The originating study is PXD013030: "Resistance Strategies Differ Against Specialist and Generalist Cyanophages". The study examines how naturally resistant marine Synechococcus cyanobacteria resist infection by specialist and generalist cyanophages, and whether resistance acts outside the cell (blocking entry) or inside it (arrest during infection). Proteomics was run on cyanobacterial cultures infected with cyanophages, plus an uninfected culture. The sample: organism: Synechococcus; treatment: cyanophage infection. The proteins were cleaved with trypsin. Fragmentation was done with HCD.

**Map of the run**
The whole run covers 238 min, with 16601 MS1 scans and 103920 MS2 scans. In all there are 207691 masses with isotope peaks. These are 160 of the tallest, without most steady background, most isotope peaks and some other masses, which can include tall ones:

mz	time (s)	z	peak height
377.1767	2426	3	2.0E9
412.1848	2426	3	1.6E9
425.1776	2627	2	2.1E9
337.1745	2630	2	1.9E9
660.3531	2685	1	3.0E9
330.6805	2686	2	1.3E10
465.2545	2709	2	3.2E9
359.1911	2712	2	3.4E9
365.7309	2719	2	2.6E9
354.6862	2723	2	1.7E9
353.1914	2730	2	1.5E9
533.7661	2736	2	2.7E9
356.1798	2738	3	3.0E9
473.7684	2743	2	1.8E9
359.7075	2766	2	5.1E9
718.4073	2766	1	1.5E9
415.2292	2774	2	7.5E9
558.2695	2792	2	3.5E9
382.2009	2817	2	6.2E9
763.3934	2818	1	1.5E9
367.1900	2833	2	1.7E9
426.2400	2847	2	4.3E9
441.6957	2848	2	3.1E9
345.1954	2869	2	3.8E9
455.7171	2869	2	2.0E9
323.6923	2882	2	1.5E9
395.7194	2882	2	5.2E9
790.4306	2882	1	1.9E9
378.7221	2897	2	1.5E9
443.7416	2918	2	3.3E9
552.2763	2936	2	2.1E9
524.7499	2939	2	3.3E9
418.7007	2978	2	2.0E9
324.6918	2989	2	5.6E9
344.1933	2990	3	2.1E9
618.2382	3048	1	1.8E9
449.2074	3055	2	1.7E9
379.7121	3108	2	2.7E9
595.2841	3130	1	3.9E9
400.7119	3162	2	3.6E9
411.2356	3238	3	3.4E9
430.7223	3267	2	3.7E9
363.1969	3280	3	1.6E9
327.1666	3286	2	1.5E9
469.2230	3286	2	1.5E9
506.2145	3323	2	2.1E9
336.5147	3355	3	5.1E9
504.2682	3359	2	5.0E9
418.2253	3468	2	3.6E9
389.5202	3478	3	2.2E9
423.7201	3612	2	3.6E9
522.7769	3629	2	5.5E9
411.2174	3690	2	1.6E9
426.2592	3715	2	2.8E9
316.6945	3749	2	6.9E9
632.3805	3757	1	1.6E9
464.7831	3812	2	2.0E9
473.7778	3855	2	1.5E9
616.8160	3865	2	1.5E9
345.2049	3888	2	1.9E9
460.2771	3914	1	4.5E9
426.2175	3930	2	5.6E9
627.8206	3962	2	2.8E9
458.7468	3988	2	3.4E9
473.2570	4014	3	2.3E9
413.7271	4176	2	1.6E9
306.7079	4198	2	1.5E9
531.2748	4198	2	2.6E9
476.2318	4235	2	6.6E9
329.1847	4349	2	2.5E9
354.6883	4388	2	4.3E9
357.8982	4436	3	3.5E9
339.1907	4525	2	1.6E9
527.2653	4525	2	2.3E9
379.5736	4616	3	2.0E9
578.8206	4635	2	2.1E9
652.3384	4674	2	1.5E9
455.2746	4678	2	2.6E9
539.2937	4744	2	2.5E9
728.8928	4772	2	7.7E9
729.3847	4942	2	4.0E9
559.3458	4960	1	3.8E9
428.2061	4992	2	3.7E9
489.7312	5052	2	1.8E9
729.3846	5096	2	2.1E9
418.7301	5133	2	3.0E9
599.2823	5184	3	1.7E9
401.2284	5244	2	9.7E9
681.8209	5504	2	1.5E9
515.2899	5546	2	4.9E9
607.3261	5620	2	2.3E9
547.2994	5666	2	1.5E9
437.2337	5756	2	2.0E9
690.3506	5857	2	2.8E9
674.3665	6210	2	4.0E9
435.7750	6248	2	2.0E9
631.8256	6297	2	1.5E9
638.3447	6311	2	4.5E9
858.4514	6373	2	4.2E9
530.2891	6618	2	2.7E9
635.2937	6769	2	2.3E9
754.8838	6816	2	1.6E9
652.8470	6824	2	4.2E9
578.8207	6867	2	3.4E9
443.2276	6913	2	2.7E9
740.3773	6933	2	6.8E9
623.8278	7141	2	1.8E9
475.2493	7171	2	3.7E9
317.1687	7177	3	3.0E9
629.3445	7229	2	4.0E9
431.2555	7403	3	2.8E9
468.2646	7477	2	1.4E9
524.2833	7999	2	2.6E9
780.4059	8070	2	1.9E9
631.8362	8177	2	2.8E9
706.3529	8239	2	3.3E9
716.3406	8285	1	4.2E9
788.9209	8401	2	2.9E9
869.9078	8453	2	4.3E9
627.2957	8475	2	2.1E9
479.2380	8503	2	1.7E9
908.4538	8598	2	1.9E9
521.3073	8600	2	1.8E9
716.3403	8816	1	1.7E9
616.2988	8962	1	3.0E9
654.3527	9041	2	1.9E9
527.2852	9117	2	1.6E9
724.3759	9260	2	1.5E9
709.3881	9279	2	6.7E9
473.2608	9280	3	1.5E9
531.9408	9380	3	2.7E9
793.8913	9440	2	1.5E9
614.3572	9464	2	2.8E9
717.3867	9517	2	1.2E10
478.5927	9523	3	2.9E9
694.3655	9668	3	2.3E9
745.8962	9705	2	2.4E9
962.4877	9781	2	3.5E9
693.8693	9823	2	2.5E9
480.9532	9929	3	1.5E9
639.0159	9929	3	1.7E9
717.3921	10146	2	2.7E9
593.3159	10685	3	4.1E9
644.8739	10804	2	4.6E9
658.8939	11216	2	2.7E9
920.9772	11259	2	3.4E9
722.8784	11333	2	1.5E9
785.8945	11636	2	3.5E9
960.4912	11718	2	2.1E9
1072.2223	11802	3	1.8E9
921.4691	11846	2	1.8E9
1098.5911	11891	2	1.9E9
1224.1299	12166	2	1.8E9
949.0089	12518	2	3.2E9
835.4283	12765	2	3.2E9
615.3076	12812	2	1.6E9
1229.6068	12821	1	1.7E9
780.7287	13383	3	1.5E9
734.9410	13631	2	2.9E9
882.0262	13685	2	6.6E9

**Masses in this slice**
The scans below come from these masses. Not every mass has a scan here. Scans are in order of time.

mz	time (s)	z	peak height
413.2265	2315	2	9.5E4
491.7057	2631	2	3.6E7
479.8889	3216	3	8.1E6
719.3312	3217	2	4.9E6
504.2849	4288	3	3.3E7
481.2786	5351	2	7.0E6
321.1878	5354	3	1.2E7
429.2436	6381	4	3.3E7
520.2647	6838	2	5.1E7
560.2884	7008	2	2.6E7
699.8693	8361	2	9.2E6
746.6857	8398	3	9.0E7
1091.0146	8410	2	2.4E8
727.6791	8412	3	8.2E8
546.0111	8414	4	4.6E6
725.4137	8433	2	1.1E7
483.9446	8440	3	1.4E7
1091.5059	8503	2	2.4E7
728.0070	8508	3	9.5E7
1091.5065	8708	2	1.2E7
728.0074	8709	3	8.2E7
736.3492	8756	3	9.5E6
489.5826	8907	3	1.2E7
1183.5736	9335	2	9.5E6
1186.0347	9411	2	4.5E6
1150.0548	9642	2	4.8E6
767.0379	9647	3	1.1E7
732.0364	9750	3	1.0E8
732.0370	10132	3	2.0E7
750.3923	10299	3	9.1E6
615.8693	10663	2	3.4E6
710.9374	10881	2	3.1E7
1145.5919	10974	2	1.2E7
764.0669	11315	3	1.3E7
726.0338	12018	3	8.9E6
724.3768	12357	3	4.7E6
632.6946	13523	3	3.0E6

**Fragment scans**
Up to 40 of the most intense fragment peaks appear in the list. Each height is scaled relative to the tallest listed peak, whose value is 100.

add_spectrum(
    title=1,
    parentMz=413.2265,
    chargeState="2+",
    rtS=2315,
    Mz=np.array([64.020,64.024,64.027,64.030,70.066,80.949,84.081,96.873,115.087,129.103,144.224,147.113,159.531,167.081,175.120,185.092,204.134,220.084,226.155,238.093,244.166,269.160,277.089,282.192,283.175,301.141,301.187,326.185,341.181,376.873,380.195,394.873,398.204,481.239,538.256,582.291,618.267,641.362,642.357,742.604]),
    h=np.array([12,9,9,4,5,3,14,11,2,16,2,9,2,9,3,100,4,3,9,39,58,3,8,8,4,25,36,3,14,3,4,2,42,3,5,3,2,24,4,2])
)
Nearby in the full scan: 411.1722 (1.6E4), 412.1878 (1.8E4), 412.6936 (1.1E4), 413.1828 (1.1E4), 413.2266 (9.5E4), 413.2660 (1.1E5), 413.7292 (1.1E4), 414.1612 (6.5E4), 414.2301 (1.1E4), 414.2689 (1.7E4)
Plausible peptides: no reliable match

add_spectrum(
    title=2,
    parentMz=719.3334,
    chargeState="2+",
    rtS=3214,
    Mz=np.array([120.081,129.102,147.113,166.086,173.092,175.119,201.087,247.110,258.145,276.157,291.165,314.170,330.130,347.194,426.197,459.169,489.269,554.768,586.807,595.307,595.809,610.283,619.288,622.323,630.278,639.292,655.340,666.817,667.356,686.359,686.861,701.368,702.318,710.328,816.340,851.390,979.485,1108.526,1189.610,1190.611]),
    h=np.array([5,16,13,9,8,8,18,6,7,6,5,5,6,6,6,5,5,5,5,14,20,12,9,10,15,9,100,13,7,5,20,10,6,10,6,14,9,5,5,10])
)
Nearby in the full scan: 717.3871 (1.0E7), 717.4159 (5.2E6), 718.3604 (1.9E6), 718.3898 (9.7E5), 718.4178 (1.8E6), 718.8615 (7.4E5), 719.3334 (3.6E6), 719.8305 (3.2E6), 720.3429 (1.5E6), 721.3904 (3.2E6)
Plausible peptides:
- AEEEKNDAGFAEK	99%
Annotated peaks: 120.081 -> imm. F, 129.102 -> y1-18, 147.113 -> y1, 173.092 -> a2, 201.087 -> b2, 258.145 -> y2-18, 276.157 -> y2, 330.130 -> b3, 347.194 -> y3, 426.197 -> y8^2, 459.169 -> b4, 554.768 -> y10^2, 610.283 -> y11-18^2, 619.288 -> y11^2, 622.323 -> y6, 710.328 -> precursor-18^2, 816.340 -> b7, 851.390 -> y8, 979.485 -> y9, 1108.526 -> y10

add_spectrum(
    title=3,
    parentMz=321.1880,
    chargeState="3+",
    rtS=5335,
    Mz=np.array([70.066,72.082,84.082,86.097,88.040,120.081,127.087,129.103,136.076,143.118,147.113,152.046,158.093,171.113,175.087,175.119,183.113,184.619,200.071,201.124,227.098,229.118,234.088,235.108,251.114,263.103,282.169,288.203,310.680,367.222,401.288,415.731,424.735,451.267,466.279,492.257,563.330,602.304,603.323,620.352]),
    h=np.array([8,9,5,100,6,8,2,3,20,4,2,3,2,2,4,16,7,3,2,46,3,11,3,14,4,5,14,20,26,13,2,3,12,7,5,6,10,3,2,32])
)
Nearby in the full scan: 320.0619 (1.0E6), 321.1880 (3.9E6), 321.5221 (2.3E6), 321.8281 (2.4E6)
Plausible peptides:
- LDLGPYRK	99%
Annotated peaks: 70.066 -> imm. P, 84.082 -> imm. K-17, 86.097 -> imm. L/I, 88.040 -> imm. D, 129.103 -> y1-18, 136.076 -> imm. Y, 143.118 -> internal LG-28, 147.113 -> y1, 171.113 -> internal LG, 201.124 -> a2, 229.118 -> b2, 282.169 -> y4^2, 310.680 -> y5^2, 367.222 -> y6^2, 415.731 -> y7-18^2, 424.735 -> y7^2, 466.279 -> y3, 563.330 -> y4, 603.323 -> y5-17, 620.352 -> y5

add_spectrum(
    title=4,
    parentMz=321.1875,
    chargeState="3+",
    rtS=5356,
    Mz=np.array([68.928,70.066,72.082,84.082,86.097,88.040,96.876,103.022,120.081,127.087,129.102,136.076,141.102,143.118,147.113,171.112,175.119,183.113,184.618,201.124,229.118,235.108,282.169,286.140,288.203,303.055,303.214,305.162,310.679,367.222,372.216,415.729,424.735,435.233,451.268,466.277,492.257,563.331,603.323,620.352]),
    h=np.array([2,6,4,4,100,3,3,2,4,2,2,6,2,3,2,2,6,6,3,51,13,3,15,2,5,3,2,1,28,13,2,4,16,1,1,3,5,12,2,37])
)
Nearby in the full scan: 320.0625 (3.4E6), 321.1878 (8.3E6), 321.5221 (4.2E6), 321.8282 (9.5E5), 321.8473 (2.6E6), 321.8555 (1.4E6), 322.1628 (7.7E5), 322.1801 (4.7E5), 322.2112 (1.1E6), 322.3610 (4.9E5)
The same precursor as scan 3 and at about the same time. Shared peaks include that scan's y1, y3, y4, y4^2, y5, y5^2, y6^2 and y7^2.
Plausible peptides:
- LDLGPYRK	99%
Annotated peaks: 70.066 -> imm. P, 84.082 -> imm. K-17, 86.097 -> imm. L/I, 88.040 -> imm. D, 129.102 -> y1-18, 136.076 -> imm. Y, 143.118 -> internal LG-28, 147.113 -> y1, 171.112 -> internal LG, 201.124 -> a2, 229.118 -> b2, 282.169 -> y4^2, 286.140 -> internal DLG, 303.214 -> y2, 310.679 -> y5^2, 367.222 -> y6^2, 415.729 -> y7-18^2, 424.735 -> y7^2, 466.277 -> y3, 563.331 -> y4, 603.323 -> y5-17, 620.352 -> y5

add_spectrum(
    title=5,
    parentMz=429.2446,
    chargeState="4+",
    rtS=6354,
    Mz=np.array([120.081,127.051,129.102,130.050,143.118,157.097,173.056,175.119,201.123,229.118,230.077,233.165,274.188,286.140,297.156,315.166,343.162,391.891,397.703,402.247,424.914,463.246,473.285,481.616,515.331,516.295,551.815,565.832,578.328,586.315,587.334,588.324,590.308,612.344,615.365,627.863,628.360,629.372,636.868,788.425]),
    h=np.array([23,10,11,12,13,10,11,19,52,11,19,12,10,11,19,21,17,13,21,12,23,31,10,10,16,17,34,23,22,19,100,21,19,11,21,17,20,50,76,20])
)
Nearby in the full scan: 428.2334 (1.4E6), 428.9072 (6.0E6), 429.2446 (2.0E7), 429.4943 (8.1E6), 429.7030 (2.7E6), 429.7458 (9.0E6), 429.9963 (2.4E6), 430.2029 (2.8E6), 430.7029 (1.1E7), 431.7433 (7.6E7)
Plausible peptides:
- [+57.0215]-LVAMRDGLTARGLQR	35%
Annotated peaks: 143.118 -> a1, 175.119 -> y1, 473.285 -> y4, 612.344 -> b11-18^2, 628.360 -> b5, 629.372 -> y5

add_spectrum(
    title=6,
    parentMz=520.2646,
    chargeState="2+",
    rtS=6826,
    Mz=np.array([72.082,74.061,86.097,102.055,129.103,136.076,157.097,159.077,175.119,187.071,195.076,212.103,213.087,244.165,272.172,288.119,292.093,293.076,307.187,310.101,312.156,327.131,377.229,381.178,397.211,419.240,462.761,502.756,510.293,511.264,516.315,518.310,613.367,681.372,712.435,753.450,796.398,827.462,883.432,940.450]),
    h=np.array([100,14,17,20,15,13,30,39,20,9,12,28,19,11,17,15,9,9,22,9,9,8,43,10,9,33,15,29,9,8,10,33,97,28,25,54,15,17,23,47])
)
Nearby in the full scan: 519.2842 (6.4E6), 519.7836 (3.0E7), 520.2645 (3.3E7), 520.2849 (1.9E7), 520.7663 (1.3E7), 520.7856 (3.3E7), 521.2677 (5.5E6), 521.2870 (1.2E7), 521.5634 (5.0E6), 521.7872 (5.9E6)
Plausible peptides:
- VGSDYVFPR	99%
Annotated peaks: 72.082 -> imm. V, 129.103 -> a2, 136.076 -> imm. Y, 157.097 -> b2, 175.119 -> y1, 272.172 -> y2, 419.240 -> y3, 511.264 -> precursor-18^2, 518.310 -> y4, 681.372 -> y5, 796.398 -> y6, 883.432 -> y7, 940.450 -> y8

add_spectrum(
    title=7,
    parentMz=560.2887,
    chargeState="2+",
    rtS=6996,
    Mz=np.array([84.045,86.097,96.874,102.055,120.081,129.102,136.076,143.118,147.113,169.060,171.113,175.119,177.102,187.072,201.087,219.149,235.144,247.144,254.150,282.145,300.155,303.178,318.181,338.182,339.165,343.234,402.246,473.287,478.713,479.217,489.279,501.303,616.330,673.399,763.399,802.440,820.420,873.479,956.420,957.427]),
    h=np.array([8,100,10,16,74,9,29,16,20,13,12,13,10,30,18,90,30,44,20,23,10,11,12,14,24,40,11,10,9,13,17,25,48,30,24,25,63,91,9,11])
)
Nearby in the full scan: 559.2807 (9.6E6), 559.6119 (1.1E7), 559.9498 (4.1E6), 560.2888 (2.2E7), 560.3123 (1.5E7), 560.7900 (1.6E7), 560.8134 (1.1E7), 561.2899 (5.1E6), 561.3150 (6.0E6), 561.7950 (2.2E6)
Plausible peptides:
- EGLGFDGTPVK	99%
Annotated peaks: 84.045 -> imm. E-18, 86.097 -> imm. L/I, 102.055 -> a1, 120.081 -> imm. F, 129.102 -> y1-18, 143.118 -> internal GL-28, 147.113 -> y1, 169.060 -> b2-18, 171.113 -> internal GL, 187.072 -> b2, 282.145 -> b3-18, 300.155 -> b3, 339.165 -> b4-18, 343.234 -> y3, 501.303 -> y5, 616.330 -> y6, 763.399 -> y7, 820.420 -> y8
Likely interfering peptide: FVAELATVNR [z=2] - 175.119 -> y1, 247.144 -> b2, 318.181 -> b3, 489.279 -> y4, 673.399 -> y6, 802.440 -> y7, 873.479 -> y8

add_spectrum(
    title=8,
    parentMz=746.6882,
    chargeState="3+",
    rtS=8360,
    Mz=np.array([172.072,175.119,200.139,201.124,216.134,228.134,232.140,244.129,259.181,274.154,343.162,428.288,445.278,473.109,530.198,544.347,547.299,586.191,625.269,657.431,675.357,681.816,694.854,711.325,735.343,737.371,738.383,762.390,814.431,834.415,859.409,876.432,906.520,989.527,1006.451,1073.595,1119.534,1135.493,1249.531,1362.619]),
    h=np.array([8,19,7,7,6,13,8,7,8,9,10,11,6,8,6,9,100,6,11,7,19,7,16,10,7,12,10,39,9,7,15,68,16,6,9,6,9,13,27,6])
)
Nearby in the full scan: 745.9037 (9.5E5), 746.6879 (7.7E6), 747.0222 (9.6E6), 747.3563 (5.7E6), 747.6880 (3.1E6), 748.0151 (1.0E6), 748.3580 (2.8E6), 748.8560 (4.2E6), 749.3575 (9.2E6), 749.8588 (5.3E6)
Plausible peptides:
- GGLDFTK[+57.0215]DDENINSQPFQR	40%
- GGLDFTKDD[+57.0215]ENINSQPFQR	20%
- GGLDFTKD[+57.0215]DENINSQPFQR	10%
Localization is not certain.
Annotated peaks for the leading candidate: 175.119 -> y1, 200.139 -> a3, 228.134 -> b3, 274.154 -> y4^2, 343.162 -> b4, 547.299 -> y4, 625.269 -> b11^2, 675.357 -> y5, 681.816 -> b12^2, 762.390 -> y6, 859.409 -> y7-17, 876.432 -> y7, 989.527 -> y8, 1006.451 -> b9, 1119.534 -> precursor^2, 1135.493 -> b10, 1249.531 -> b11, 1362.619 -> b12

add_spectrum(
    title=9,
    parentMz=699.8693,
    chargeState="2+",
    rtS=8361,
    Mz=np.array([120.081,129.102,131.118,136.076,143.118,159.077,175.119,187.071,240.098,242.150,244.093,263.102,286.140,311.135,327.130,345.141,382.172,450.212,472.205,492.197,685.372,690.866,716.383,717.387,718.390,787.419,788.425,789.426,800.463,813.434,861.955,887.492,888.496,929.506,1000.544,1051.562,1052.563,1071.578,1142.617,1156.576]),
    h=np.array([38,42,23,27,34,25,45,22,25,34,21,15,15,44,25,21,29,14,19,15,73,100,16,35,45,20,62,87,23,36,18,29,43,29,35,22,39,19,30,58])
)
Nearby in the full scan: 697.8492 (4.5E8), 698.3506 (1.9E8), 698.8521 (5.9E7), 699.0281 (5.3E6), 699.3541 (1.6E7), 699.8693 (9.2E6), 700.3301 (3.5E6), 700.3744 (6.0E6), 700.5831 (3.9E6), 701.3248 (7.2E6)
Plausible peptides:
- QQAAAEDAAALLAR	90%
Annotated peaks: 175.119 -> y1, 240.098 -> b2-17, 311.135 -> b3-17, 382.172 -> b4-17, 690.866 -> precursor-18^2, 800.463 -> y8, 929.506 -> y9, 1000.544 -> y10, 1071.578 -> y11, 1142.617 -> y12

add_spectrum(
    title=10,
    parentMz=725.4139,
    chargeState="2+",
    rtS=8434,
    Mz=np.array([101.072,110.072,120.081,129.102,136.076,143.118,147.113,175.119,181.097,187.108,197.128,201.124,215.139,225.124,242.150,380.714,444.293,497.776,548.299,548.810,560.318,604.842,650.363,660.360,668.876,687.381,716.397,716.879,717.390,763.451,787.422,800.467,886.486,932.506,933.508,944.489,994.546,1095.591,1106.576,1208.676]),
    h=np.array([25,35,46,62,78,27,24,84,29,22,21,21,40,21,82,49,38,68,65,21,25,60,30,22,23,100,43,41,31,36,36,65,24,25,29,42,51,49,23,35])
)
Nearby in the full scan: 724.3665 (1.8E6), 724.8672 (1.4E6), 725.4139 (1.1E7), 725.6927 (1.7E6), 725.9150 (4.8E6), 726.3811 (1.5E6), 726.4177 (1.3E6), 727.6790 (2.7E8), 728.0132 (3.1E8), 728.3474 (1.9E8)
Plausible peptides:
- IQLTH[+57.0215]LGADVIGR	90%
Annotated peaks: 101.072 -> imm. Q, 110.072 -> imm. H, 175.119 -> y1, 197.128 -> internal LT-18, 215.139 -> internal LT, 225.124 -> b2-17, 242.150 -> b2, 444.293 -> y4, 497.776 -> y9^2, 548.299 -> y10^2, 604.842 -> y11^2, 650.363 -> b5, 660.360 -> y12-17^2, 668.876 -> y12^2, 687.381 -> y7, 763.451 -> b6, 800.467 -> y8, 994.546 -> y9, 1095.591 -> y10, 1208.676 -> y11

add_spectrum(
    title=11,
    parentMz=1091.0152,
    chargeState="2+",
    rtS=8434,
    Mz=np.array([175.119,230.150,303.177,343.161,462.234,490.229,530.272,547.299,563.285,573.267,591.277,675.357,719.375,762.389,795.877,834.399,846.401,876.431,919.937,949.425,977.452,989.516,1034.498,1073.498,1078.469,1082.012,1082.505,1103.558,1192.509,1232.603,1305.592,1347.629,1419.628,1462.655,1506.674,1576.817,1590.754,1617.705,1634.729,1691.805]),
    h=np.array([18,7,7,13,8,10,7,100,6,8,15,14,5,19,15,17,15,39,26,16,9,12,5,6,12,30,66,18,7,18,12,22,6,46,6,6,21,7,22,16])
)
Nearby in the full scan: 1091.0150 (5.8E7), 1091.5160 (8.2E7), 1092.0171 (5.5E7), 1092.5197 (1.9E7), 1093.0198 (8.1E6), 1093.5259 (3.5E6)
Plausible peptides:
- GGLDFTKDDENINSQPFQR	99%
Annotated peaks: 175.119 -> y1, 230.150 -> internal TK, 303.177 -> y2, 343.161 -> b4, 462.234 -> a5, 490.229 -> b5, 530.272 -> y4-17, 547.299 -> y4, 563.285 -> a6, 573.267 -> b6-18, 591.277 -> b6, 675.357 -> y5, 719.375 -> b7, 762.389 -> y6, 795.877 -> y13^2, 834.399 -> b8, 846.401 -> y14^2, 876.431 -> y7, 919.937 -> y15^2, 949.425 -> b9, 977.452 -> y16^2, 989.516 -> y8, 1078.469 -> b10, 1082.012 -> precursor-18^2, 1082.505 -> precursor-17^2, 1103.558 -> y9, 1192.509 -> b11, 1232.603 -> y10, 1305.592 -> b12, 1347.629 -> y11, 1419.628 -> b13, 1462.655 -> y12, 1506.674 -> b14, 1590.754 -> y13, 1617.705 -> b15-17, 1634.729 -> b15, 1691.805 -> y14

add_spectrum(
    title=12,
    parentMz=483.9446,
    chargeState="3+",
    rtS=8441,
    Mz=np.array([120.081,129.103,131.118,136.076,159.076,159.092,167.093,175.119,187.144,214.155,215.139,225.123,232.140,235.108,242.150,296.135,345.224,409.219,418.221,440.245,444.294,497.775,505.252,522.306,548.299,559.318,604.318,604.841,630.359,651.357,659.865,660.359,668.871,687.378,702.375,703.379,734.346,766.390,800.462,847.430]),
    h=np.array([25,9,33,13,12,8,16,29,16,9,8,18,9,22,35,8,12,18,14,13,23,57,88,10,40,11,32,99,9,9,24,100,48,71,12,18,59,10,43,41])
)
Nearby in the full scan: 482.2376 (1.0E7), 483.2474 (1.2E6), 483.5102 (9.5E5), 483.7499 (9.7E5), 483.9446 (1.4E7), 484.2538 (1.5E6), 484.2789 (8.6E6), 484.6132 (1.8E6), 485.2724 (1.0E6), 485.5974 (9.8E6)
The same neutral mass as scan 10, in a different charge state and at about the same time. Recurring here: scan 10's y1, y4, y7, y8, y9^2, y10^2, y11^2 and y12^2.
Plausible peptides:
- IQLTH[+57.0215]LGADVIGR	90%
Annotated peaks: 175.119 -> y1, 187.144 -> internal LT-28, 214.155 -> a2, 215.139 -> internal LT, 225.123 -> b2-17, 232.140 -> y2, 242.150 -> b2, 296.135 -> internal TH[+57.0215], 345.224 -> y3, 409.219 -> internal LTH[+57.0215], 444.294 -> y4, 497.775 -> y9^2, 522.306 -> internal LTH[+57.0215]L, 548.299 -> y10^2, 559.318 -> y5, 604.841 -> y11^2, 630.359 -> y6, 659.865 -> y12-18^2, 660.359 -> y12-17^2, 668.871 -> y12^2, 687.378 -> y7, 800.462 -> y8

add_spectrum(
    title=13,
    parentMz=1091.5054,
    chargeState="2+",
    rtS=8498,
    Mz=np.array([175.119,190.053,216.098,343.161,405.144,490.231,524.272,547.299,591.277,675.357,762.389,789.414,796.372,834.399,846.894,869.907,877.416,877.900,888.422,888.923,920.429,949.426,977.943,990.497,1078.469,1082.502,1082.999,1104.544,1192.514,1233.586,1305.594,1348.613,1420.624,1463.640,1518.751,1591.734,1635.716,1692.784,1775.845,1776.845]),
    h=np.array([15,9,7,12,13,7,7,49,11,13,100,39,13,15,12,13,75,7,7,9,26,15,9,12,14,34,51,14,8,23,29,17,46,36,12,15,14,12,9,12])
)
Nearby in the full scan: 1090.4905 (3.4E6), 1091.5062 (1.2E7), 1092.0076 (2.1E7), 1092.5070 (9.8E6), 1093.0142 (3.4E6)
Relative to scan 11, this peptide measures about 0.98 Da heavier. Recurring here: that scan's b9, b10, b11, b12, y1, y4, y5 and y6. Shifted by that mass: scan 11's b13 to 1420.624, b15 to 1635.716, y7 to 877.416, y8 to 990.497, y9 to 1104.544.
Plausible peptides:
- GGLDFTKDDENIN[+0.9840]SQPFQR	99%
Annotated peaks: 175.119 -> y1, 216.098 -> internal SQ, 343.161 -> b4, 490.231 -> b5, 547.299 -> y4, 591.277 -> b6, 675.357 -> y5, 762.389 -> y6, 796.372 -> y13^2, 834.399 -> b8, 846.894 -> y14^2, 877.416 -> y7, 920.429 -> y15^2, 949.426 -> b9, 977.943 -> y16^2, 990.497 -> y8, 1078.469 -> b10, 1082.502 -> precursor-18^2, 1082.999 -> precursor-17^2, 1104.544 -> y9, 1192.514 -> b11, 1233.586 -> y10, 1305.594 -> b12, 1348.613 -> y11, 1420.624 -> b13, 1463.640 -> y12, 1591.734 -> y13, 1635.716 -> b15, 1692.784 -> y14

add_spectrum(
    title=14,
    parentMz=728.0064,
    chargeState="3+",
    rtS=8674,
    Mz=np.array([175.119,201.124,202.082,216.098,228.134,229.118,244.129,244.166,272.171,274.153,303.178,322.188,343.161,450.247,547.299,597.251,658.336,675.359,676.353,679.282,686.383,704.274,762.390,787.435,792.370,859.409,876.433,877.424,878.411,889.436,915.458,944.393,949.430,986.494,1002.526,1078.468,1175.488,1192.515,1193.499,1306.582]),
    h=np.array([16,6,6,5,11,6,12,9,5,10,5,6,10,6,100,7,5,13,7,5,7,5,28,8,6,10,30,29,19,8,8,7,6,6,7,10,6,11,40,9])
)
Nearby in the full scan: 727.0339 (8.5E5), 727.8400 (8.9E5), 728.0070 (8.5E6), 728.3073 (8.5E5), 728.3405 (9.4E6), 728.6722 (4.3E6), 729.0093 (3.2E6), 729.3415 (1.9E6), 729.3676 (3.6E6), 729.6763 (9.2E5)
Same neutral mass as scan 13, at another charge, but 3 min later. A modification may sit on another residue here, which would move the fragments between the two sites. Recurring here: scan 13's b4, b9, b10, y1, y4, y5 and y6.
Plausible peptides:
- GGLDFTKDDEN[+0.9840]INSQPFQR	98%
Annotated peaks: 175.119 -> y1, 201.124 -> internal LD-28, 202.082 -> internal NS, 216.098 -> internal SQ, 228.134 -> b3, 229.118 -> internal LD, 244.129 -> internal KD, 274.153 -> y4^2, 303.178 -> y2, 343.161 -> b4, 450.247 -> y3, 547.299 -> y4, 597.251 -> b11^2, 658.336 -> y5-17, 675.359 -> y5, 762.390 -> y6, 859.409 -> y7-17, 876.433 -> y7, 949.430 -> b9, 1078.468 -> b10, 1175.488 -> b11-18, 1193.499 -> b11, 1306.582 -> b12

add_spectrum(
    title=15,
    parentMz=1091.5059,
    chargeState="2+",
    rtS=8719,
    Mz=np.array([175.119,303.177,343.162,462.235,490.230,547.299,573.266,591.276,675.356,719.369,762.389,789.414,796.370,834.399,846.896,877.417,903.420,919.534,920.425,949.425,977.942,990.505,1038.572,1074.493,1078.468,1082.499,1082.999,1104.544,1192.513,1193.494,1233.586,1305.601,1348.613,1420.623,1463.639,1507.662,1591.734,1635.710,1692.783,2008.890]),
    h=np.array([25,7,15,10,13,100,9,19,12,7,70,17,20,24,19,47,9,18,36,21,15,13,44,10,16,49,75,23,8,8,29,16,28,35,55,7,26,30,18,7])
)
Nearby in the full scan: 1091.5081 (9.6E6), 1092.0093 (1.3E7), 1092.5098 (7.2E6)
Same neutral mass as scan 14, at another charge. A modification may sit on another residue here, which would move the fragments between the two sites. Shared peaks include scan 14's b4, b9, b10, y1, y2, y4, y5 and y6.
Plausible peptides:
- GGLDFTKDDENIN[+0.9840]SQPFQR	99%
Annotated peaks: 175.119 -> y1, 303.177 -> y2, 343.162 -> b4, 462.235 -> a5, 490.230 -> b5, 547.299 -> y4, 573.266 -> b6-18, 591.276 -> b6, 675.356 -> y5, 719.369 -> b7, 762.389 -> y6, 796.370 -> y13^2, 834.399 -> b8, 846.896 -> y14^2, 877.417 -> y7, 920.425 -> y15^2, 949.425 -> b9, 977.942 -> y16^2, 990.505 -> y8, 1078.468 -> b10, 1082.499 -> precursor-18^2, 1082.999 -> precursor-17^2, 1104.544 -> y9, 1192.513 -> b11, 1233.586 -> y10, 1305.601 -> b12, 1348.613 -> y11, 1420.623 -> b13, 1463.639 -> y12, 1507.662 -> b14, 1591.734 -> y13, 1635.710 -> b15, 1692.783 -> y14

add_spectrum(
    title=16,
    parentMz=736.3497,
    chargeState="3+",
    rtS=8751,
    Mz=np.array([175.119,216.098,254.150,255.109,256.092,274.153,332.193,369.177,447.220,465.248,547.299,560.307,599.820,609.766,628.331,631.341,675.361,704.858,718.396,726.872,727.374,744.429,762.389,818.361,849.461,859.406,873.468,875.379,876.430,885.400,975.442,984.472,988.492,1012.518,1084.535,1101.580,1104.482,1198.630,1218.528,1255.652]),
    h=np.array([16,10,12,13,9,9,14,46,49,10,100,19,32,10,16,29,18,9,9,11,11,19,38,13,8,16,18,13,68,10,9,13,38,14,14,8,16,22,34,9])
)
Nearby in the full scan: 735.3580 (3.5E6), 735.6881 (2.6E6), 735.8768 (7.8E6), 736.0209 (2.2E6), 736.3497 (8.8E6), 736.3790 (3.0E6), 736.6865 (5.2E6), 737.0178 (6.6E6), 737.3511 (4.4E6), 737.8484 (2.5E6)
Compared with scan 11, this peptide measures about 26.01 Da heavier. Recurring here: that scan's y1, y4, y5, y6 and y7. Moved by the same mass: scan 11's b4 to 369.177, b9 to 975.442, b10 to 1104.482, b11 to 1218.528.
Plausible peptides:
- [+26.0157]-GGLDFTKDDENINSQPFQR	85%
Annotated peaks: 175.119 -> y1, 216.098 -> internal SQ, 254.150 -> b3, 274.153 -> y4^2, 369.177 -> b4, 547.299 -> y4, 609.766 -> b11^2, 675.361 -> y5, 727.374 -> b7-18, 762.389 -> y6, 859.406 -> y7-17, 876.430 -> y7, 975.442 -> b9, 1104.482 -> b10, 1218.528 -> b11

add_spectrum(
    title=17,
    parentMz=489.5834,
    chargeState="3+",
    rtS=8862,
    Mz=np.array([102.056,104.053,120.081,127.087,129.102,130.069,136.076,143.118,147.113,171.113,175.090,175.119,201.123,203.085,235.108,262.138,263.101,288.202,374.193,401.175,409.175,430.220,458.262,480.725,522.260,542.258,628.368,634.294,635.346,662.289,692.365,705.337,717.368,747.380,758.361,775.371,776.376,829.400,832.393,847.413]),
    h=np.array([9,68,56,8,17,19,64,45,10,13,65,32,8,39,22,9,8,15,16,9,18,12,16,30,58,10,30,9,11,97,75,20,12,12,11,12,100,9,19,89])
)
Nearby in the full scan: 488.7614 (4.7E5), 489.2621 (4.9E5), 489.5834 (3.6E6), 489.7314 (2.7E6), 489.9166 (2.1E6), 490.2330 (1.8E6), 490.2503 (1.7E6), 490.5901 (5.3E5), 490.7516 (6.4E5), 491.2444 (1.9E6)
Plausible peptides:
- ERN[+0.9840]GFGIGILM[+15.9949]DK	95%
Annotated peaks: 102.056 -> a1, 104.053 -> imm. M, 120.081 -> imm. F, 129.102 -> y1-18, 147.113 -> y1, 262.138 -> y2, 401.175 -> b3, 409.175 -> y3, 458.262 -> y4-64, 522.260 -> y4, 628.368 -> y6-64, 634.294 -> a6, 635.346 -> y5, 662.289 -> b6, 692.365 -> y6, 747.380 -> a7, 775.371 -> b7, 832.393 -> b8

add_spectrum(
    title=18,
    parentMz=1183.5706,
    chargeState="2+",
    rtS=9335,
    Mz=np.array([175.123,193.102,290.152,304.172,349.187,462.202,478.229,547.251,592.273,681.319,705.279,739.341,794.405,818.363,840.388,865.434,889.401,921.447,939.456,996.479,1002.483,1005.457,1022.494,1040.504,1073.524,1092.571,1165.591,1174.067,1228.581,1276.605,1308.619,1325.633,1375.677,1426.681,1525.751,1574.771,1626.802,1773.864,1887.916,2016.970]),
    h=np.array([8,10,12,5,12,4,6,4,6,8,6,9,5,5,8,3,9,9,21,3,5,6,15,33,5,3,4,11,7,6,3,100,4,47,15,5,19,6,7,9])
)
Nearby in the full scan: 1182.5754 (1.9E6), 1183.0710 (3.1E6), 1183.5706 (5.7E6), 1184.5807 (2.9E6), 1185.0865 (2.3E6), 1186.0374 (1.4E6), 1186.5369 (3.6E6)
Plausible peptides:
- YK[+58.0055]ENFTVTPPEIALNEGDDR	40%
Annotated peaks: 705.279 -> y6, 818.363 -> y7, 889.401 -> y8, 1002.483 -> y9, 1228.581 -> y11, 1325.633 -> y12, 1426.681 -> y13, 1525.751 -> y14, 1626.802 -> y15, 1773.864 -> y16, 1887.916 -> y17

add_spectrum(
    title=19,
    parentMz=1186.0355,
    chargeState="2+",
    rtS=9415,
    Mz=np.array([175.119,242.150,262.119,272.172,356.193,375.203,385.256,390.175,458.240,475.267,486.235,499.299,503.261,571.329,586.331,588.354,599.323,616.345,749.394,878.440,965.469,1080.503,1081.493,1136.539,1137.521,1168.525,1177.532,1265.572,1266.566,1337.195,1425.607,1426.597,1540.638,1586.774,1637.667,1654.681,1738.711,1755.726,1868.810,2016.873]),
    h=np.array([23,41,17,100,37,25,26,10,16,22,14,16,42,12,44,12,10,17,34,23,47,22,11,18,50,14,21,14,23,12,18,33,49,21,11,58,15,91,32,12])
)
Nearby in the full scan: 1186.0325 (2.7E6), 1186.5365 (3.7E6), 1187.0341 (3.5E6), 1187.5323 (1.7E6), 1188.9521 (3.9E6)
Plausible peptides:
- LQNFLTNNC[+57.0215]EGN[+0.9840]SEYSNLPR	98%
Annotated peaks: 175.119 -> y1, 242.150 -> b2, 262.119 -> internal NF, 272.172 -> y2, 356.193 -> b3, 375.203 -> internal NFL, 385.256 -> y3, 390.175 -> internal QNF, 475.267 -> a4, 486.235 -> b4-17, 499.299 -> y4, 503.261 -> b4, 586.331 -> y5, 588.354 -> a5, 599.323 -> b5-17, 616.345 -> b5, 749.394 -> y6, 878.440 -> y7, 965.469 -> y8, 1080.503 -> y9, 1137.521 -> y10, 1177.532 -> precursor-17^2, 1266.566 -> y11, 1426.597 -> y12, 1540.638 -> y13, 1654.681 -> y14, 1738.711 -> y15-17, 1755.726 -> y15, 1868.810 -> y16

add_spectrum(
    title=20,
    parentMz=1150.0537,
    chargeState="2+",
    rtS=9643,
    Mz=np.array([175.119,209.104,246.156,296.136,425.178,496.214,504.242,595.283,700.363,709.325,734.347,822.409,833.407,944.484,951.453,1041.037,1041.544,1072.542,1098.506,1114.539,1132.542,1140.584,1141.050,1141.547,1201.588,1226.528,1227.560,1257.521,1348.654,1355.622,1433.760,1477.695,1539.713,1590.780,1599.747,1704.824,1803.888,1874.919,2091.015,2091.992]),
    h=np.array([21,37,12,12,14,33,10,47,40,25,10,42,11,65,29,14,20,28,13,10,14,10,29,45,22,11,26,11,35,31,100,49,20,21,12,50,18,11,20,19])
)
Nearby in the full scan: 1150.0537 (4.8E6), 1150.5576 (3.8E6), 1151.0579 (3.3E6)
Plausible peptides:
- AHSEAVNIEFEQPFPVEEAR	99%
Annotated peaks: 175.119 -> y1, 209.104 -> b2, 246.156 -> y2, 296.136 -> b3, 425.178 -> b4, 496.214 -> b5, 504.242 -> y4, 595.283 -> b6, 700.363 -> y6, 709.325 -> b7, 822.409 -> b8, 944.484 -> y8, 951.453 -> b9, 1072.542 -> y9, 1114.539 -> y19^2, 1141.050 -> precursor-18^2, 1141.547 -> precursor-17^2, 1201.588 -> y10, 1227.560 -> b11, 1348.654 -> y11, 1355.622 -> b12, 1477.695 -> y12, 1590.780 -> y13, 1599.747 -> b14, 1704.824 -> y14, 1803.888 -> y15, 1874.919 -> y16, 2091.015 -> y18

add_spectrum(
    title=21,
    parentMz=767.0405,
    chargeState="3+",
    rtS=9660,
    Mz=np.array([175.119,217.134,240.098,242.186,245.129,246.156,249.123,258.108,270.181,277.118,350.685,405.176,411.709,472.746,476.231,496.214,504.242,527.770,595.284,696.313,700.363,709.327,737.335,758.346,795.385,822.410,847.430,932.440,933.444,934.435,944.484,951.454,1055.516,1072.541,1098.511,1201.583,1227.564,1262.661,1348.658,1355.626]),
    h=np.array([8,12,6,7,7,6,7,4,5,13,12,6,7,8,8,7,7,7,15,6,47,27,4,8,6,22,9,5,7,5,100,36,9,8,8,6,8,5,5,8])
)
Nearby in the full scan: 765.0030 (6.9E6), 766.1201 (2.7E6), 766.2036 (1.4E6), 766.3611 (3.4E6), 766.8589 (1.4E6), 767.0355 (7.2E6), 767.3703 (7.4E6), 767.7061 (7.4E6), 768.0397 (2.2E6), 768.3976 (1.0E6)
Same neutral mass as scan 20, at another charge and at about the same time. The peaks in common include scan 20's y1, y2, y4, y6, y8, y9, y10 and y11.
Plausible peptides:
- AHSEAVNIEFEQPFPVEEAR	99%
Annotated peaks: 175.119 -> y1, 217.134 -> internal PF-28, 240.098 -> internal EQ-18, 245.129 -> internal PF, 246.156 -> y2, 249.123 -> internal EF-28, 258.108 -> internal EQ, 277.118 -> internal EF, 350.685 -> y6^2, 405.176 -> internal FEQ, 411.709 -> b8^2, 472.746 -> y8^2, 476.231 -> b9^2, 496.214 -> b5, 504.242 -> y4, 527.770 -> y9-18^2, 595.284 -> b6, 700.363 -> y6, 709.327 -> b7, 822.410 -> b8, 847.430 -> y7, 933.444 -> b9-18, 934.435 -> b9-17, 944.484 -> y8, 951.454 -> b9, 1055.516 -> y9-17, 1072.541 -> y9, 1201.583 -> y10, 1227.564 -> b11, 1348.658 -> y11, 1355.626 -> b12

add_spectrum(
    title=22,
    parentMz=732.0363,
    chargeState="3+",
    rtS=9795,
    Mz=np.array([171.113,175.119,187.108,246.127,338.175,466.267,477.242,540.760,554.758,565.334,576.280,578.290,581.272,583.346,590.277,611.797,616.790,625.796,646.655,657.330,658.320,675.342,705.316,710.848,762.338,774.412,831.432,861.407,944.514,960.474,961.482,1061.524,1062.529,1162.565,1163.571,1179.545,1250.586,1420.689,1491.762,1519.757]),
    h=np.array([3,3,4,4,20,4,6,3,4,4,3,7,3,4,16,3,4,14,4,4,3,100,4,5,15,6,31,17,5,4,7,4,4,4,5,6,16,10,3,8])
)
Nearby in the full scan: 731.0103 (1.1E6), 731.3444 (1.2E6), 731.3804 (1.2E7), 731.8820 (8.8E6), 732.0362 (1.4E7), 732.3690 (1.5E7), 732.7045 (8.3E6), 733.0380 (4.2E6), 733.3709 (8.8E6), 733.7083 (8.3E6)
Plausible peptides:
- C[+57.0215]LN[+0.9840]GLRETYAALGVPTGSASR	75%
Annotated peaks: 171.113 -> internal GL, 175.119 -> y1, 246.127 -> a2, 338.175 -> y7^2, 477.242 -> y5, 554.758 -> b9^2, 578.290 -> y6, 581.272 -> b10-18^2, 590.277 -> b10^2, 616.790 -> b11-18^2, 625.796 -> b11^2, 657.330 -> y7-18, 658.320 -> y7-17, 675.342 -> y7, 710.848 -> b13^2, 774.412 -> y8, 831.432 -> y9, 944.514 -> y10, 1179.545 -> b10, 1250.586 -> b11, 1420.689 -> b13, 1491.762 -> a14, 1519.757 -> b14

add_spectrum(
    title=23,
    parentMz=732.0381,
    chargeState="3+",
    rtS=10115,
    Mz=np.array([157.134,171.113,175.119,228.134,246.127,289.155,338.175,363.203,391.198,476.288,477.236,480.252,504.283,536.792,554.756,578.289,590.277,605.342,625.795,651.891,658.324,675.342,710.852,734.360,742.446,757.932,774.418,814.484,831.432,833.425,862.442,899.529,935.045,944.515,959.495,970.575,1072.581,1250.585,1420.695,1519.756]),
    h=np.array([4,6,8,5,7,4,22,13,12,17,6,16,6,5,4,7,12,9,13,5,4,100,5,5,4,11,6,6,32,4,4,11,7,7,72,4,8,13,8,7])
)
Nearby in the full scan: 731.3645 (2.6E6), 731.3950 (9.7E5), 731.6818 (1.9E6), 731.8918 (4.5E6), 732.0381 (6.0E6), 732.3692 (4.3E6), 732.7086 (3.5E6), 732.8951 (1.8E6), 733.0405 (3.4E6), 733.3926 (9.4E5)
Plausible peptides:
- C[+57.0215]LN[+0.9840]GLRETYAALGVPTGSASR	80%
Annotated peaks: 171.113 -> internal GL, 175.119 -> y1, 246.127 -> a2, 338.175 -> y7^2, 554.756 -> b9^2, 578.289 -> y6, 590.277 -> b10^2, 625.795 -> b11^2, 675.342 -> y7, 710.852 -> b13^2, 774.418 -> y8, 831.432 -> y9, 944.515 -> y10, 1250.585 -> b11, 1420.695 -> b13, 1519.756 -> b14

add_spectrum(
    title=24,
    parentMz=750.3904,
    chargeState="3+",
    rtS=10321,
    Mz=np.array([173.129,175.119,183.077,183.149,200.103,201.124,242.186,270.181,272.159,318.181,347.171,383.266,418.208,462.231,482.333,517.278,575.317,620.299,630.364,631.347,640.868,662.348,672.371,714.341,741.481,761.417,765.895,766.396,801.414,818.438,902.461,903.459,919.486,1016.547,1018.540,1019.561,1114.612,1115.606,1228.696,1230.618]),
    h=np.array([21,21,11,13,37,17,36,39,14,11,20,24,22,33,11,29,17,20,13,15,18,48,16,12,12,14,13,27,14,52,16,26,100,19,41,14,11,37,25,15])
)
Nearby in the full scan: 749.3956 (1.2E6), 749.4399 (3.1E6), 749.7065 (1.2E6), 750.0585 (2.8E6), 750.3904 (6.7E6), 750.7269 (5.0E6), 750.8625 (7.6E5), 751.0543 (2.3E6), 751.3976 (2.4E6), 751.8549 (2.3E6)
Plausible peptides:
- AQFAVLTN[+0.9840]GAANAVTGVSLGGSNK picked at isotope +1	90%
Annotated peaks: 173.129 -> internal VT-28, 183.077 -> b2-17, 200.103 -> b2, 201.124 -> internal VT, 272.159 -> internal AVT, 318.181 -> internal FAV, 347.171 -> b3, 418.208 -> b4, 462.231 -> y5, 517.278 -> b5, 575.317 -> y6, 630.364 -> b6, 662.348 -> y7, 761.417 -> y8, 801.414 -> y9-17, 818.438 -> y9, 902.461 -> y10-17, 903.459 -> b9, 919.486 -> y10, 1230.618 -> b13

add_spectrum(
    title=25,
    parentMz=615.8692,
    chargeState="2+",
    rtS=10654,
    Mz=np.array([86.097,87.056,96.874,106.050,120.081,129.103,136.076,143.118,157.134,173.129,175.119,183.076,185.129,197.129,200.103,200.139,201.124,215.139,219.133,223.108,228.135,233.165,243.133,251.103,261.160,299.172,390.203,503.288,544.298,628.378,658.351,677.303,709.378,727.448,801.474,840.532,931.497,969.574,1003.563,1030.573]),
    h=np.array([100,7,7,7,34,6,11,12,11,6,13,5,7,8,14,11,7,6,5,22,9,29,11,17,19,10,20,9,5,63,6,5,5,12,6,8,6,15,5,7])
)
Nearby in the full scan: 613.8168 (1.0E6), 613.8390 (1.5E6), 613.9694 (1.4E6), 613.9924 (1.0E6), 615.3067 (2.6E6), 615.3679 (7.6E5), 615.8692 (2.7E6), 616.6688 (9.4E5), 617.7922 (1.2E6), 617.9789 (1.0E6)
Plausible peptides:
- FLELVPVVASR picked at isotope +1	99%
Annotated peaks: 86.097 -> imm. L/I, 120.081 -> imm. F, 175.119 -> y1, 197.129 -> internal VP, 215.139 -> internal LE-28, 233.165 -> a2, 243.133 -> internal LE, 261.160 -> b2, 390.203 -> b3, 503.288 -> b4, 628.378 -> y6, 727.448 -> y7, 840.532 -> y8, 969.574 -> y9

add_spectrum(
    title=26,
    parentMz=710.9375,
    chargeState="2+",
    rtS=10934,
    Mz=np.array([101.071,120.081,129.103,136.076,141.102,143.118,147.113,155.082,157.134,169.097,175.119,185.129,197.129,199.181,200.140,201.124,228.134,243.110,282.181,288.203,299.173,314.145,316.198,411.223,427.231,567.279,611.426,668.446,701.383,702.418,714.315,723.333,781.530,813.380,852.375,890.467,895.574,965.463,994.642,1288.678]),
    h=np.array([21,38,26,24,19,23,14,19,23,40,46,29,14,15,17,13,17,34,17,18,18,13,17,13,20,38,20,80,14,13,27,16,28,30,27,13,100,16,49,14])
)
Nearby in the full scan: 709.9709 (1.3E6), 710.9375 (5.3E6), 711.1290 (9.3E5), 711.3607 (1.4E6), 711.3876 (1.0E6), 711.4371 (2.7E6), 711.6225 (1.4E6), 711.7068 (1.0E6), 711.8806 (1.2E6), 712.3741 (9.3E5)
Plausible peptides:
- IANQVNLGPLLLR	99%
Annotated peaks: 101.071 -> imm. Q, 155.082 -> internal GP, 157.134 -> a2, 175.119 -> y1, 185.129 -> b2, 200.140 -> internal QV-28, 228.134 -> internal QV, 243.110 -> internal NQ, 288.203 -> y2, 299.173 -> b3, 314.145 -> internal ANQ, 427.231 -> b4, 611.426 -> y5, 668.446 -> y6, 702.418 -> precursor-17^2, 781.530 -> y7, 890.467 -> b9-17, 895.574 -> y8, 994.642 -> y9

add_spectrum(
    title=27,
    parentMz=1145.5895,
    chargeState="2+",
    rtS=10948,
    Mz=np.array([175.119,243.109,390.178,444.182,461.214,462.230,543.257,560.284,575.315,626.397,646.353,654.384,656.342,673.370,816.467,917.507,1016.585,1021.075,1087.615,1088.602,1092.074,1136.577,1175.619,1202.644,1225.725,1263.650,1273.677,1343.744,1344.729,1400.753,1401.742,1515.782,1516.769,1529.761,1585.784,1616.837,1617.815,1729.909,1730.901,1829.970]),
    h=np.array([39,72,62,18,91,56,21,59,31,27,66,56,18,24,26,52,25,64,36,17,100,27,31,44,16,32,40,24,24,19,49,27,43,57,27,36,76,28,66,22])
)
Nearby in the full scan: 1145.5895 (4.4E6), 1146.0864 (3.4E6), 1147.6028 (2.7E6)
Plausible peptides:
- [+43.0058]-AQFAVLTNGAANAVTGVSLGGSNK	35%
Annotated peaks: 243.109 -> b2, 390.178 -> b3, 461.214 -> b4, 462.230 -> y5, 543.257 -> b5-17, 560.284 -> b5, 575.315 -> y6, 656.342 -> b6-17, 673.370 -> b6, 1136.577 -> precursor-18^2, 1516.769 -> y17, 1529.761 -> b16, 1617.815 -> y18, 1730.901 -> y19, 1829.970 -> y20

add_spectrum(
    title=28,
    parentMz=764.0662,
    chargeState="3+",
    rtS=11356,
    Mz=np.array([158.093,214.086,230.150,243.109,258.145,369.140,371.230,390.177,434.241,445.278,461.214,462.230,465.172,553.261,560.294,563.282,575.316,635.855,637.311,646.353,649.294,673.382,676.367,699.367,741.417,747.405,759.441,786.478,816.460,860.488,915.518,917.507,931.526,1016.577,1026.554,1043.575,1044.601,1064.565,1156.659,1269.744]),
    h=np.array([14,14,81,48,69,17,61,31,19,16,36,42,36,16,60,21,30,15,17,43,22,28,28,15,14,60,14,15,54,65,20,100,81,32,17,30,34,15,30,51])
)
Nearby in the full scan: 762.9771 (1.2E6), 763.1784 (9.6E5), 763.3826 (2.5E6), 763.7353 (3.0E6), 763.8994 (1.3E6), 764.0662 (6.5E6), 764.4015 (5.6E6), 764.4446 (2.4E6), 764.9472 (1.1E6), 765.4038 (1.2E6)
Plausible peptides:
- [+43.0058]-AQFAVLTNGAANAVTGVSLGGSNK	40%
Annotated peaks: 243.109 -> b2, 390.177 -> b3, 461.214 -> b4, 462.230 -> y5, 575.316 -> y6

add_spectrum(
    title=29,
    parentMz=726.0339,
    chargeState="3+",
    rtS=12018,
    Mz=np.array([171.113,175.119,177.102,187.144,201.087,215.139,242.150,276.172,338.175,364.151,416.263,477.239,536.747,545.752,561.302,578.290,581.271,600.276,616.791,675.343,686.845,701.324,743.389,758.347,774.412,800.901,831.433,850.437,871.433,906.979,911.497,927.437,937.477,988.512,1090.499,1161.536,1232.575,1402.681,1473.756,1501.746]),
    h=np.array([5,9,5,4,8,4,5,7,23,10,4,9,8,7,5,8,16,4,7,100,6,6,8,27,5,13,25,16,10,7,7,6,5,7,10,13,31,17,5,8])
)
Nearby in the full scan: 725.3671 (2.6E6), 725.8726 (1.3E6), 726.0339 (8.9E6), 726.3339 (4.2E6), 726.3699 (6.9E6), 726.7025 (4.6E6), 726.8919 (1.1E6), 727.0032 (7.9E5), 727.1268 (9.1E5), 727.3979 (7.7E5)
Plausible peptides:
- C[+57.0215]LN[-17.0265]GLRETYAALGVPTGSASR	65%
Annotated peaks: 171.113 -> internal GL, 175.119 -> y1, 242.150 -> internal ALG, 338.175 -> y7^2, 477.239 -> y5, 536.747 -> b9-18^2, 545.752 -> b9^2, 578.290 -> y6, 581.271 -> b10^2, 616.791 -> b11^2, 675.343 -> y7, 774.412 -> y8, 831.433 -> y9, 850.437 -> b16^2, 927.437 -> b8, 1090.499 -> b9, 1161.536 -> b10, 1232.575 -> b11, 1402.681 -> b13, 1473.756 -> a14, 1501.746 -> b14

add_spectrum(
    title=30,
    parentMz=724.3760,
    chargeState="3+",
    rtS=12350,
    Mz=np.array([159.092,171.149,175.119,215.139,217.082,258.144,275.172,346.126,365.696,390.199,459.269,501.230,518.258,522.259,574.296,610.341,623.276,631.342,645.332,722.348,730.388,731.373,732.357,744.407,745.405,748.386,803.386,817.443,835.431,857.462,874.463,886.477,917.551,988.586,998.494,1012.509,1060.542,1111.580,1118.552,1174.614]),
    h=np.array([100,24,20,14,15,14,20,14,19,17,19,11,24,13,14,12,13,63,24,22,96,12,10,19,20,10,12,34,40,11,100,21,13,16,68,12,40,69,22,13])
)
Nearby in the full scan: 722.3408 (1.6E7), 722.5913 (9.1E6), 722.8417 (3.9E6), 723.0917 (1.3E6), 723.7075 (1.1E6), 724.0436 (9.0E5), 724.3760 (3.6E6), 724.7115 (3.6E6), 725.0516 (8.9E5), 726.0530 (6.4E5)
Plausible peptides:
- VVDGDHVLYLWGSVLQDQK	99%
Annotated peaks: 159.092 -> imm. W, 171.149 -> a2, 258.144 -> y2-17, 275.172 -> y2, 390.199 -> y3, 501.230 -> y4-17, 518.258 -> y4, 522.259 -> y9-17^2, 623.276 -> b6, 631.342 -> y5, 722.348 -> b7, 817.443 -> y7, 835.431 -> b8, 874.463 -> y8, 998.494 -> b9, 1060.542 -> y9, 1111.580 -> b10

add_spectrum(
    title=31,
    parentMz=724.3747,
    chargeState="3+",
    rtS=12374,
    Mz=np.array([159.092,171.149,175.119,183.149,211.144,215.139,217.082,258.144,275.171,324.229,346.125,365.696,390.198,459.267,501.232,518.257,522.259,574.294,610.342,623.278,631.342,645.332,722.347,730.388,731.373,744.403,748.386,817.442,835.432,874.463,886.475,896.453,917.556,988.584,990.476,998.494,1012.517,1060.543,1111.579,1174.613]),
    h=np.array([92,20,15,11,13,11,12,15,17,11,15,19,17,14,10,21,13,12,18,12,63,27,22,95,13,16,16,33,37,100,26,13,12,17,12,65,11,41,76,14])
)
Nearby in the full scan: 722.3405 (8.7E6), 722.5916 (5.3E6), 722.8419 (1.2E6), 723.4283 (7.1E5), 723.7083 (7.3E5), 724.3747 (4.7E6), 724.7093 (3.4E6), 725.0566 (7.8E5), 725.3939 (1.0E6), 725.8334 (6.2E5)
The same precursor as scan 30 and at about the same time. Recurring here: scan 30's b10, y2, y3, y4, y5, y7, y8 and y9.
Plausible peptides:
- VVDGDHVLYLWGSVLQDQK	99%
Annotated peaks: 159.092 -> imm. W, 171.149 -> a2, 258.144 -> y2-17, 275.171 -> y2, 390.198 -> y3, 501.232 -> y4-17, 518.257 -> y4, 522.259 -> y9-17^2, 623.278 -> b6, 631.342 -> y5, 722.347 -> b7, 817.442 -> y7, 835.432 -> b8, 874.463 -> y8, 998.494 -> b9, 1060.543 -> y9, 1111.579 -> b10

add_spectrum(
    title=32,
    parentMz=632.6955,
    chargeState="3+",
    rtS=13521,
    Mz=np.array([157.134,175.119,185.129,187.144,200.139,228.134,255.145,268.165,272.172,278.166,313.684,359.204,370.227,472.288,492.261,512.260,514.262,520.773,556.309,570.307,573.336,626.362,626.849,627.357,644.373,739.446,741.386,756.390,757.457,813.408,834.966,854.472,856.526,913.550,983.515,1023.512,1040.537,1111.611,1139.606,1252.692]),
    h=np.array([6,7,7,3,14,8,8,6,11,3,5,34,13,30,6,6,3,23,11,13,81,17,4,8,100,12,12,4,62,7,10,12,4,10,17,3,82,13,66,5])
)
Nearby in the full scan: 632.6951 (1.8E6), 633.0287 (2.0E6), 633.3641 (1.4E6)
Plausible peptides:
- NLLREDLEGVLATLSPR	90%
Annotated peaks: 157.134 -> internal LA-28, 175.119 -> y1, 185.129 -> internal LA, 200.139 -> a2, 228.134 -> b2, 255.145 -> y2-17, 272.172 -> y2, 278.166 -> y5-18^2, 313.684 -> b5^2, 359.204 -> y3, 370.227 -> y7-18^2, 472.288 -> y4, 492.261 -> b8^2, 512.260 -> b9-17^2, 514.262 -> internal LRED, 520.773 -> b9^2, 556.309 -> y5-17, 570.307 -> b10^2, 573.336 -> y5, 626.362 -> b5, 626.849 -> b11^2, 644.373 -> y6, 739.446 -> y7-18, 741.386 -> b6, 757.457 -> y7, 834.966 -> y15^2, 854.472 -> b7, 856.526 -> y8, 913.550 -> y9, 983.515 -> b8, 1023.512 -> b9-17, 1040.537 -> b9, 1111.611 -> a10, 1139.606 -> b10, 1252.692 -> b11

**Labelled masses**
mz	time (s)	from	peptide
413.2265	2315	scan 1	unlabelled
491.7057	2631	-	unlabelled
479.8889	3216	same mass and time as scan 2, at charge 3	AEEEKNDAGFAEK
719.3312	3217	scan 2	AEEEKNDAGFAEK
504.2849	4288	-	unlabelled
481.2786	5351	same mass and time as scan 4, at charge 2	LDLGPYRK
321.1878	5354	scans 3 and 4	LDLGPYRK
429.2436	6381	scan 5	[+57.0215]-LVAMRDGLTARGLQR (only a guess)
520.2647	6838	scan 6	VGSDYVFPR
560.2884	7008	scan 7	EGLGFDGTPVK
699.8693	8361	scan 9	QQAAAEDAAALLAR
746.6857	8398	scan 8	GGLDFTK[+57.0215]DDENINSQPFQR (only a guess)
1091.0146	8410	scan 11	GGLDFTKDDENINSQPFQR
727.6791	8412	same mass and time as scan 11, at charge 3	GGLDFTKDDENINSQPFQR
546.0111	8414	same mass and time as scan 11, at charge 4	GGLDFTKDDENINSQPFQR
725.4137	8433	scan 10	IQLTH[+57.0215]LGADVIGR
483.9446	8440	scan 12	IQLTH[+57.0215]LGADVIGR
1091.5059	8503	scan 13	GGLDFTKDDENIN[+0.9840]SQPFQR
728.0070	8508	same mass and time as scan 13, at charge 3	GGLDFTKDDENIN[+0.9840]SQPFQR
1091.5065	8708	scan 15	GGLDFTKDDENIN[+0.9840]SQPFQR
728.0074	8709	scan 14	GGLDFTKDDEN[+0.9840]INSQPFQR
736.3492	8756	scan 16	[+26.0157]-GGLDFTKDDENINSQPFQR
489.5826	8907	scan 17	ERN[+0.9840]GFGIGILM[+15.9949]DK
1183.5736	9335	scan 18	YK[+58.0055]ENFTVTPPEIALNEGDDR (only a guess)
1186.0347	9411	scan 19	LQNFLTNNC[+57.0215]EGN[+0.9840]SEYSNLPR
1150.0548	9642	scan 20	AHSEAVNIEFEQPFPVEEAR
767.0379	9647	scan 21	AHSEAVNIEFEQPFPVEEAR
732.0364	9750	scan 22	C[+57.0215]LN[+0.9840]GLRETYAALGVPTGSASR (uncertain)
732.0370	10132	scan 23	C[+57.0215]LN[+0.9840]GLRETYAALGVPTGSASR (uncertain)
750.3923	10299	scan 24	AQFAVLTN[+0.9840]GAANAVTGVSLGGSNK picked at isotope +1
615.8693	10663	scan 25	FLELVPVVASR picked at isotope +1
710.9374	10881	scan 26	IANQVNLGPLLLR
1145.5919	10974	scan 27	[+43.0058]-AQFAVLTNGAANAVTGVSLGGSNK (only a guess)
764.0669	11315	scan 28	[+43.0058]-AQFAVLTNGAANAVTGVSLGGSNK (only a guess)
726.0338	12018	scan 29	C[+57.0215]LN[-17.0265]GLRETYAALGVPTGSASR (uncertain)
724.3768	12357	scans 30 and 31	VVDGDHVLYLWGSVLQDQK
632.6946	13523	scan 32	NLLREDLEGVLATLSPR